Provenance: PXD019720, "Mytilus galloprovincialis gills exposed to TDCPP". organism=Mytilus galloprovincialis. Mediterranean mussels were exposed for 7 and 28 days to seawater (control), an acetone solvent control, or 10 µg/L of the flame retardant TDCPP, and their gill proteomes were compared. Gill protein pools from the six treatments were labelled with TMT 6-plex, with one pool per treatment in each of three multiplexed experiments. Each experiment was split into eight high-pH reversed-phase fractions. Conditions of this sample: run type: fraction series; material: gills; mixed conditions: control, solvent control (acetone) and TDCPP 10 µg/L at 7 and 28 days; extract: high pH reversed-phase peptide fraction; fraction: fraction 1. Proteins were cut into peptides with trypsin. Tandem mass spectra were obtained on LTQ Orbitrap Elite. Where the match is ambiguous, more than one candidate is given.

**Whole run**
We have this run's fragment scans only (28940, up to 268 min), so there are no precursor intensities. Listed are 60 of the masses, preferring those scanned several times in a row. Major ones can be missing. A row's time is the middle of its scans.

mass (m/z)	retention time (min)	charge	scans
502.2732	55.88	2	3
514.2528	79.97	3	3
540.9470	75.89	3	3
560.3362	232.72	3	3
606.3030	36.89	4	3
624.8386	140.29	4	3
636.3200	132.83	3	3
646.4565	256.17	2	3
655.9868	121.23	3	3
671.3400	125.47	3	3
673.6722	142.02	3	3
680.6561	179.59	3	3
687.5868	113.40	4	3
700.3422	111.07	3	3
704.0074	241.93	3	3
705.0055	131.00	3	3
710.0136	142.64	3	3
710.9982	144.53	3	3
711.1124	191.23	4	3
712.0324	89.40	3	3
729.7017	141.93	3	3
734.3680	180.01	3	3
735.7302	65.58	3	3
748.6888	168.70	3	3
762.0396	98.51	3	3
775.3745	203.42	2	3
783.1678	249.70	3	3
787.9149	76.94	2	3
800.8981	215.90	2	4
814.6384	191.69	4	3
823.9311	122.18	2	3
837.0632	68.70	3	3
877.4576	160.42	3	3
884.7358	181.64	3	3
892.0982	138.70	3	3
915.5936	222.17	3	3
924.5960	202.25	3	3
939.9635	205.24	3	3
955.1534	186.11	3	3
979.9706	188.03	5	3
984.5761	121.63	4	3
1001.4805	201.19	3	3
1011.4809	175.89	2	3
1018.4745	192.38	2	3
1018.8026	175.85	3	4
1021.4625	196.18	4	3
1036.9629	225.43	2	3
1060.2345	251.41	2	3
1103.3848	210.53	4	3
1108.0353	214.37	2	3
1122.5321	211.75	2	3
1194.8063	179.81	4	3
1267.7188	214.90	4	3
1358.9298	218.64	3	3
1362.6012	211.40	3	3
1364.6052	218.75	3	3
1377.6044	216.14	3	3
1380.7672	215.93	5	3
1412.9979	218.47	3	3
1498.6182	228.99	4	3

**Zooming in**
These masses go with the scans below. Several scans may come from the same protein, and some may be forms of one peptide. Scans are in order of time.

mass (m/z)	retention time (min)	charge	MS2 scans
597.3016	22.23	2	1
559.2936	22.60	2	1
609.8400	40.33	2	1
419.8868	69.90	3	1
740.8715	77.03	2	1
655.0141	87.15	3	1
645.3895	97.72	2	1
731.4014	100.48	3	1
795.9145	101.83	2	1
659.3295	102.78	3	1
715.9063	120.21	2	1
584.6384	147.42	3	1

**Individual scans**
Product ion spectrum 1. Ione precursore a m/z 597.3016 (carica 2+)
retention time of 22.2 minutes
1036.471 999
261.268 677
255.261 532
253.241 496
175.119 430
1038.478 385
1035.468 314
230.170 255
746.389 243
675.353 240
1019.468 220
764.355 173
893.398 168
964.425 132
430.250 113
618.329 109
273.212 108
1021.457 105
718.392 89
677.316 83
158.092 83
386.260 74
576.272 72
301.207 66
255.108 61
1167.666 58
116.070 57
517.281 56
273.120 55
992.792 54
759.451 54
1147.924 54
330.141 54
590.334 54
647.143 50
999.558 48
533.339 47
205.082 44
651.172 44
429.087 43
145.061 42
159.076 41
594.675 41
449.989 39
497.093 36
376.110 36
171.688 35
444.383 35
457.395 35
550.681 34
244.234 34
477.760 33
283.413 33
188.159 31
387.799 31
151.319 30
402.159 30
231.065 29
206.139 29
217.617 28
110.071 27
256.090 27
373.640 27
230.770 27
Interpreted peaks:
175.119 y1 +R
576.272 y6
677.316 y7 +T
764.355 y8 +S
893.398 y9 +E
301.207 b1 +(+229.16)-A
430.250 b2 +E
517.281 b3 +S
618.329 b4 +T
675.353 b5 +G
746.389 b6 +A
158.092 y1-NH3
273.120 y2-NH3
330.141 y3-NH3
273.212 a1
590.334 a4
718.392 a6
230.170 whole tag
Candidate peptides:
1. (+229.16)-AESTGATGDR (99%)
Source protein: Kinesin-like protein 6 (MGAL_10B076304, A0A8B6FW02)

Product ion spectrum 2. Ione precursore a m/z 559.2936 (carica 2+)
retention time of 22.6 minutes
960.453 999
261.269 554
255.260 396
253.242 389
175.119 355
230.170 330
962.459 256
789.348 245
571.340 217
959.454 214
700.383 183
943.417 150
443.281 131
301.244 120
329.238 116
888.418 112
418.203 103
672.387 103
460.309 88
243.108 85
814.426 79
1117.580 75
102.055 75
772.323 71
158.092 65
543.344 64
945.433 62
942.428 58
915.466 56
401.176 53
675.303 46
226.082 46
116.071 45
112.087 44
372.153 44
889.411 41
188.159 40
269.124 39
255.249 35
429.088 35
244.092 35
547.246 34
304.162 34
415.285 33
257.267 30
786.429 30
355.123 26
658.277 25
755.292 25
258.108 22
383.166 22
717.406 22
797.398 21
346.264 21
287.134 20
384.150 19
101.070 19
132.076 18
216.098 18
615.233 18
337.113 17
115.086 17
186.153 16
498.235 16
Interpreted peaks:
175.119 y1 +R
304.162 y2 +E
418.203 y3 +N
547.246 y4 +E
675.303 y5 +Q
789.348 y6 +N
329.238 b1 +(+229.16)-V
443.281 b2 +N
571.340 b3 +Q
700.383 b4 +E
814.426 b5 +N
158.092 y1-NH3
287.134 y2-NH3
401.176 y3-NH3
658.277 y5-NH3
772.323 y6-NH3
797.398 b5-NH3
301.244 a1
415.285 a2
543.344 a3
672.387 a4
786.429 a5
1117.580 parent
372.153 internal-NQE
101.070 Imm-Q
102.055 Imm-E
112.087 Imm-R-NH3
230.170 whole tag
Candidate peptides:
1. (+229.16)-VNQENER (99%)
Source protein: Actinin alpha (MGAL_10B074205, A0A8B6H3U1)

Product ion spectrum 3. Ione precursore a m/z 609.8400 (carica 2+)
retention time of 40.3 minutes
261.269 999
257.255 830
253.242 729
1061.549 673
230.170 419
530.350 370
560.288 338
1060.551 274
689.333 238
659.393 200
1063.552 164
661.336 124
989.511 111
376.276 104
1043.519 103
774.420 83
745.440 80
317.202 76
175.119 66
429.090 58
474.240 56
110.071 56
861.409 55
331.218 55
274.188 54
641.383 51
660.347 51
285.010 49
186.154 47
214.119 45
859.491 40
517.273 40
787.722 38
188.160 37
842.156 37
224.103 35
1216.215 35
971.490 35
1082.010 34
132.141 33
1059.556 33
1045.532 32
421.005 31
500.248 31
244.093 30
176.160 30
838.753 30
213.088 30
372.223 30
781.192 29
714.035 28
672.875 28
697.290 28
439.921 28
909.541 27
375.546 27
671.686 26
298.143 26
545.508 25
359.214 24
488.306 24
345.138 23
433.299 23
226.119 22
Interpreted peaks:
376.276 y1 +K(+229.16)
433.299 y2 +G
530.350 y3 +P
659.393 y4 +E
774.420 y5 +D
317.202 b1 +(+229.16)-S
560.288 b3 +QD
689.333 b4 +E
641.383 y4-H2O
661.336 a4
230.170 whole tag
Candidate peptides:
1. (+229.16)-SQDEPGK(+229.16) (90%)
Source protein: Forkhead box protein K (MGAL_10B092648, A0A8B6FRZ6)

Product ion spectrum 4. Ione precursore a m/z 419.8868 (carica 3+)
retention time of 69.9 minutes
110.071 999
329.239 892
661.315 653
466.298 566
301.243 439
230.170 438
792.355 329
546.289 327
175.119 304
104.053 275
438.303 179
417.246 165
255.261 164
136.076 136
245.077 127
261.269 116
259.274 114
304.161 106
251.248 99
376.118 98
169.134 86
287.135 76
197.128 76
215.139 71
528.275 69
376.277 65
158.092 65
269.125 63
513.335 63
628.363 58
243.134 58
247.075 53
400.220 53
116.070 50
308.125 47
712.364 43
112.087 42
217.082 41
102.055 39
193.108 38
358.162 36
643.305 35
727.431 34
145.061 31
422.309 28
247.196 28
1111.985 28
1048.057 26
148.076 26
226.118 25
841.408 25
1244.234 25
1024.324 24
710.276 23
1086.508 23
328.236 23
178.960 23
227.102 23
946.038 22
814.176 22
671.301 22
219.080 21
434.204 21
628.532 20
Interpreted peaks:
175.119 y1 +R
304.161 y2 +E
417.246 y3 +L
546.289 y4 +E
661.315 y5 +N(+0.98)
792.355 y6 +M
329.239 b1 +(+229.16)-V
466.298 b2 +H
712.364 b4 +MN(+0.98)
841.408 b5 +E
158.092 y1-NH3
287.135 y2-NH3
400.220 y3-NH3
528.275 y4-H2O
643.305 y5-H2O
301.243 a1
438.303 a2
215.139 internal-EL-CO
217.082 internal-N(+0.98)E-CO
219.080 internal-MN(+0.98)-CO
243.134 internal-EL
245.077 internal-N(+0.98)E
247.075 internal-MN(+0.98)
358.162 internal-N(+0.98)EL
376.118 internal-MN(+0.98)E
102.055 Imm-E
104.053 Imm-M
110.071 Imm-H
112.087 Imm-R-NH3
230.170 whole tag
Candidate peptides:
1. (+229.16)-VHMN(+0.98)ELER (99%)
Source protein: Actinin alpha (MGAL_10B074205, A0A8B6H3U1)

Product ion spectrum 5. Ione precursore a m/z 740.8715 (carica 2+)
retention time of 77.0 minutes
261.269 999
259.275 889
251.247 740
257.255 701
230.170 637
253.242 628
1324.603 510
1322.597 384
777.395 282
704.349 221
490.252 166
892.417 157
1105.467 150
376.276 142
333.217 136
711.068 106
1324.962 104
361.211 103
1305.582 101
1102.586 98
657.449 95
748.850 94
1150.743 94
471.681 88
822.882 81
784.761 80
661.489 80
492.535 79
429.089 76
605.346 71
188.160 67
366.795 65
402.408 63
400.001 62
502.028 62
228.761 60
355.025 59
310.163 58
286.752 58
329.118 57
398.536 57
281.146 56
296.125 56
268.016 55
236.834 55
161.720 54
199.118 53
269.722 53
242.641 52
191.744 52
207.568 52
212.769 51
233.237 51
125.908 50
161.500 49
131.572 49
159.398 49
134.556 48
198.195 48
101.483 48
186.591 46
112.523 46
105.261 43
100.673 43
Interpreted peaks:
376.276 y1 +K(+229.16)
605.346 y3 +ND
777.395 y5 +GD
892.417 y6 +D
361.211 b1 +(+229.16)-M
490.252 b2 +E
704.349 b4 +VD
1105.467 b8
333.217 a1
230.170 whole tag
Candidate peptides:
1. (+229.16)-MEVDGDNDK(+229.16) (90%)
Source protein: Poly [ADP-ribose] polymerase (MGAL_10B032600, A0A8B6CYA7)

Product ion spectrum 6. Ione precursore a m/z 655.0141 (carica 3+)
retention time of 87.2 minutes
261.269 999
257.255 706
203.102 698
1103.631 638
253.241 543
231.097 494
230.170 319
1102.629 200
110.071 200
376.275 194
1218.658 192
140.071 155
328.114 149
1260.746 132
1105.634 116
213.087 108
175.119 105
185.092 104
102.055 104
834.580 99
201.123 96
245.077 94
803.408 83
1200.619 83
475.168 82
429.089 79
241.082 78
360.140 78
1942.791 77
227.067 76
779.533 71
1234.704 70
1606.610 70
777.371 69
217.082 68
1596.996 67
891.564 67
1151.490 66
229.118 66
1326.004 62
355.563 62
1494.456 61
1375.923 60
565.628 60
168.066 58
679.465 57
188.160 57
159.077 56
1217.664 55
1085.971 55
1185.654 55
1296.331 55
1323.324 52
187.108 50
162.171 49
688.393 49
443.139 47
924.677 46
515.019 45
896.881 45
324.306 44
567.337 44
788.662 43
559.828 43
Interpreted peaks:
376.275 y1 +K(+229.16)
834.580 y3 +TK(+229.16)
1260.746 y7
688.393 y8^2+ +D
231.097 b2 +TE
360.140 b3 +E
475.168 b4 +D
213.087 b2-H2O
203.102 a2
328.114 internal-DPD
443.139 internal-DPDD
102.055 Imm-E
230.170 whole tag
Candidate peptides:
1. TEEDIDPDDVTK(+229.16)K(+229.16) (99%)
Source protein: Drebrin-like protein (MGAL_10B017490, A0A8B6H197)

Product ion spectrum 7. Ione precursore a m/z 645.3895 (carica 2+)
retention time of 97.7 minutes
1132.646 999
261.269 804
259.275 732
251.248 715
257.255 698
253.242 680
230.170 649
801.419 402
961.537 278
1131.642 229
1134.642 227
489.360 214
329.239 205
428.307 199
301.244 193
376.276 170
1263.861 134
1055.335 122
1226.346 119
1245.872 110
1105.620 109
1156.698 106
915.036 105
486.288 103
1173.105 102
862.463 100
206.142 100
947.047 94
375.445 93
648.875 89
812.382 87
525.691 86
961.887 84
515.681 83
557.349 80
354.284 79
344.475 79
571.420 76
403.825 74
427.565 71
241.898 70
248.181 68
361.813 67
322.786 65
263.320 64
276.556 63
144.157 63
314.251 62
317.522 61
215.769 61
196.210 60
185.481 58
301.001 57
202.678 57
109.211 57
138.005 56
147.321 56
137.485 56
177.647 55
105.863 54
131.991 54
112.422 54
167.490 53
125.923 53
Interpreted peaks:
376.276 y1 +K(+229.16)
489.360 y2 +L
961.537 y6
329.239 b1 +(+229.16)-V
428.307 b2 +V
557.349 b3 +E
801.419 b5 +ED
301.244 a1
230.170 whole tag
Candidate peptides:
1. (+229.16)-VVEEDLK(+229.16) (90%)
Source protein: T-complex protein 1 subunit eta (MGAL_10B032682, A0A8B6BDM5)

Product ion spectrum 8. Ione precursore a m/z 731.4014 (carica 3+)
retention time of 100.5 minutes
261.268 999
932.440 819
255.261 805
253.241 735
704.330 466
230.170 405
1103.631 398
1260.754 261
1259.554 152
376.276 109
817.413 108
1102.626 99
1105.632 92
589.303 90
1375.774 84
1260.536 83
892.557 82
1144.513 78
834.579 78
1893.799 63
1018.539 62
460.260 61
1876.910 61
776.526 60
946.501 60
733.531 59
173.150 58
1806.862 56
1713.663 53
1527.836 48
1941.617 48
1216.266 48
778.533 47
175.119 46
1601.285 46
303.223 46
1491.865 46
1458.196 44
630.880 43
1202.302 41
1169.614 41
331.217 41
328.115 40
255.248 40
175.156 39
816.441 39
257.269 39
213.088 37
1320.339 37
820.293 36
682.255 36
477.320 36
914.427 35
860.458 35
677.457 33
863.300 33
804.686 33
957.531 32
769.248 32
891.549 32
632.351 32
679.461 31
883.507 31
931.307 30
Compared with scan 6, the neutral mass is about 229.16 Da heavier. The peaks in common include that scan's y1, y3 and y7. Moved by the same mass: scan 6's b2 to 460.260, b3 to 589.303, b4 to 704.330.
Interpreted peaks:
376.276 y1 +K(+229.16)
733.531 y2 +K(+229.16)
834.579 y3 +T
1260.754 y7
630.880 y7^2+
1375.774 y8 +D
331.217 b1 +(+229.16)-T
460.260 b2 +E
589.303 b3 +E
704.330 b4 +D
817.413 b5 +I
932.440 b6 +D
1144.513 b8 +PD
1259.554 b9 +D
914.427 b6-H2O
303.223 a1
328.115 internal-DPD
230.170 whole tag
Candidate peptides:
1. (+229.16)-TEEDIDPDDVTK(+229.16)K(+229.16) (99%)
Source protein: Drebrin-like protein (MGAL_10B017490, A0A8B6H197)

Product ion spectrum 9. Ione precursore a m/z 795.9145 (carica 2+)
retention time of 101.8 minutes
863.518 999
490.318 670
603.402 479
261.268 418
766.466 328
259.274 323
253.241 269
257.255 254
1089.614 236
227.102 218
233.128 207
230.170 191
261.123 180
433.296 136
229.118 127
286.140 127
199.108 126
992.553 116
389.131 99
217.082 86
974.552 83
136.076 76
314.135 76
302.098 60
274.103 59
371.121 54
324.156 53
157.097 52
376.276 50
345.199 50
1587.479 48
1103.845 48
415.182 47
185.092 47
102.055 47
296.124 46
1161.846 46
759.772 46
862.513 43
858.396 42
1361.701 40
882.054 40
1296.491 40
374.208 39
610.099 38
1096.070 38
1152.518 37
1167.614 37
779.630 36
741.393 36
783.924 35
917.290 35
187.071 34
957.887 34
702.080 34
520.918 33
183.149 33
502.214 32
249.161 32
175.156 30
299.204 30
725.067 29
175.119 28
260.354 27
Interpreted peaks:
376.276 y1 +K(+229.16)
433.296 y2 +G
490.318 y3 +G
603.402 y4 +L
766.466 y5 +Y
863.518 y6 +P
992.553 y7 +E
1089.614 y8 +P
229.118 b2 +ID
286.140 b3 +G
415.182 b4 +E
502.214 b5 +S
974.552 y7-H2O
157.097 internal-SP-CO
185.092 internal-SP
187.071 internal-GE
199.108 internal-PE-CO
217.082 internal-ES
227.102 internal-PE
233.128 internal-PY-CO
261.123 internal-PY
274.103 internal-GES
296.124 internal-ESP-H2O
302.098 internal-DGE
314.135 internal-ESP
324.156 internal-PEP
374.208 internal-PYL
389.131 internal-DGES
102.055 Imm-E
136.076 Imm-Y
230.170 whole tag
Candidate peptides:
1. IDGESPEPYLGGK(+229.16) (99%)
Source protein: Uncharacterized protein (MGAL_10B029100, A0A8B6DM52)

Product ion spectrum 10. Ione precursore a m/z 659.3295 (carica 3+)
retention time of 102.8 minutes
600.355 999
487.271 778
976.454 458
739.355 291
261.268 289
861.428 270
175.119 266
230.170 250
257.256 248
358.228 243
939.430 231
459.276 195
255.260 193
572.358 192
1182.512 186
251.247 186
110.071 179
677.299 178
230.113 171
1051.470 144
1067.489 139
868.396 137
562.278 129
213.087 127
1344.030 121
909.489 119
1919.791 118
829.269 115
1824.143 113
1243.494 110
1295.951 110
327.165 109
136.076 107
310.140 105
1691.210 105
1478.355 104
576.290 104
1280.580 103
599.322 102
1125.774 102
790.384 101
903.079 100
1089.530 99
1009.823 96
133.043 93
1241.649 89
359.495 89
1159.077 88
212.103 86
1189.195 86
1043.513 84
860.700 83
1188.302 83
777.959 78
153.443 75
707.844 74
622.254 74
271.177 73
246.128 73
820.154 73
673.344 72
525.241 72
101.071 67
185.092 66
Interpreted peaks:
175.119 y1 +R
576.290 y4 +C(+57.02)IQ
739.355 y5 +Y
868.396 y6 +E
939.430 y7 +A
1067.489 y8 +Q
1182.512 y9 +D
358.228 b1 +(+229.16)-Q
487.271 b2 +E
600.355 b3 +L
909.489 b6 +PPD
525.241 y8-H2O^2+
459.276 a2
572.358 a3
310.140 internal-PPD
101.071 Imm-Q
133.043 Imm-C(cam)
136.076 Imm-Y
230.170 whole tag
Candidate peptides:
1. (+229.16)-QELPPDQAEYC(+57.02)IQR (99%)
Source protein: Actinin alpha (MGAL_10B074205, A0A8B6H3U1)

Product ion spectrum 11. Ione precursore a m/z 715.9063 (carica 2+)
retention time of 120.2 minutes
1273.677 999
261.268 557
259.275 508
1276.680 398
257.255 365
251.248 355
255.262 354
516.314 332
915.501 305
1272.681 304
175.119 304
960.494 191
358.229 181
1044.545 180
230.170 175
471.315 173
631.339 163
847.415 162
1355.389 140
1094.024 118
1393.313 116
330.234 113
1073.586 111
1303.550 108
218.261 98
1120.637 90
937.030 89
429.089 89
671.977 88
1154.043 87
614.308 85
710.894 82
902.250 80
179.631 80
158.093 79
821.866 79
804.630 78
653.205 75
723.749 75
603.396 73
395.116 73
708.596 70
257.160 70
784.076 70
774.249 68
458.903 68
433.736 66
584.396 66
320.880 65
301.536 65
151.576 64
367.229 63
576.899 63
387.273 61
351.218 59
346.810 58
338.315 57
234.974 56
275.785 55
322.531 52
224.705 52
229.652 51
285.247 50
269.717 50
Interpreted peaks:
175.119 y1 +R
387.273 y3 +LV
516.314 y4 +E
631.339 y5 +D
847.415 y7 +SE
960.494 y8 +L
1073.586 y9 +I
358.229 b1 +(+229.16)-Q
471.315 b2 +I
584.396 b3 +L
915.501 b6 +SED
1044.545 b7 +E
158.093 y1-NH3
257.160 y2-NH3
614.308 y5-NH3
330.234 a1
230.170 whole tag
Candidate peptides:
1. (+229.16)-QILSEDELVR (99%)
Source protein: Apoptosis inhibitor 5 (MGAL_10B004225, A0A8B6BZA9)

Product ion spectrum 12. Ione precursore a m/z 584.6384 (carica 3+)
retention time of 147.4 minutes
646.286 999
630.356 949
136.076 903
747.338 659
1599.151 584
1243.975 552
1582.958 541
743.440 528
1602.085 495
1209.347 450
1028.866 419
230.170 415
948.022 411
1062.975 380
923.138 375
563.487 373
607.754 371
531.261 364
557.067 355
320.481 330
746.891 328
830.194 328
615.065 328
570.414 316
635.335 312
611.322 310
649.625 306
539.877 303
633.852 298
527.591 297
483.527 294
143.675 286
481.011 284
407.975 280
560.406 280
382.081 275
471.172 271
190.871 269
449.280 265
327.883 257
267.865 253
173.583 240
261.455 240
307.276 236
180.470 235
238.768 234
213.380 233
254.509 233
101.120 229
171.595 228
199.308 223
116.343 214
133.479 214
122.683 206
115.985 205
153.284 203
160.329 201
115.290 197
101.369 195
Interpreted peaks:
630.356 y5
743.440 y6 +I
611.322 y10^2+
531.261 b3 +(+229.16)-ADD
646.286 b4 +D
747.338 b5 +T
136.076 Imm-Y
230.170 whole tag
Candidate peptides:
1. (+229.16)-ADDDTYVIVENLR (90%)
Source protein: Glycoprotein-N-acetylgalactosamine 3-beta-galactosyltransferase 1 (MGAL_10B008185, A0A8B6C8V9)

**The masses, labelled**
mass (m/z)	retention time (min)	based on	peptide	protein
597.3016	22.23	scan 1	(+229.16)-AESTGATGDR	Kinesin-like protein 6 (A0A8B6FW02)
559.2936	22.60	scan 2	(+229.16)-VNQENER	Actinin alpha (A0A8B6H3U1)
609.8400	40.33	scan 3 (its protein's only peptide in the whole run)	(+229.16)-SQDEPGK(+229.16)	Forkhead box protein K (A0A8B6FRZ6) (rests on one peptide)
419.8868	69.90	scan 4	(+229.16)-VHMN(+0.98)ELER	Actinin alpha (A0A8B6H3U1)
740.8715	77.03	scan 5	(+229.16)-MEVDGDNDK(+229.16)	Poly [ADP-ribose] polymerase (A0A8B6CYA7)
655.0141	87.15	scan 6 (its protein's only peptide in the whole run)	TEEDIDPDDVTK(+229.16)K(+229.16)	Drebrin-like protein (A0A8B6H197) (rests on one peptide)
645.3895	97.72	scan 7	(+229.16)-VVEEDLK(+229.16)	T-complex protein 1 subunit eta (A0A8B6BDM5)
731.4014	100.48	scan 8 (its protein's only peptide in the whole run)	(+229.16)-TEEDIDPDDVTK(+229.16)K(+229.16)	Drebrin-like protein (A0A8B6H197) (rests on one peptide)
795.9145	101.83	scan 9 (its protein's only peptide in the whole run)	IDGESPEPYLGGK(+229.16)	Uncharacterized protein (A0A8B6DM52) (rests on one peptide)
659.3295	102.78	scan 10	(+229.16)-QELPPDQAEYC(+57.02)IQR	Actinin alpha (A0A8B6H3U1)
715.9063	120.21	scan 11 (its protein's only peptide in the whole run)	(+229.16)-QILSEDELVR	Apoptosis inhibitor 5 (A0A8B6BZA9) (rests on one peptide)
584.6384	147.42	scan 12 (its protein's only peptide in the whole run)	(+229.16)-ADDDTYVIVENLR	Glycoprotein-N-acetylgalactosamine 3-beta-galactosyltransferase 1 (A0A8B6C8V9) (rests on one peptide)

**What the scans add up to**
- Scans 2, 4 and 10: 3 peptides of Actinin alpha (MGAL_10B074205, A0A8B6H3U1). These scans cover residues 78-84, 492-499 and 659-672 of its 701 residues.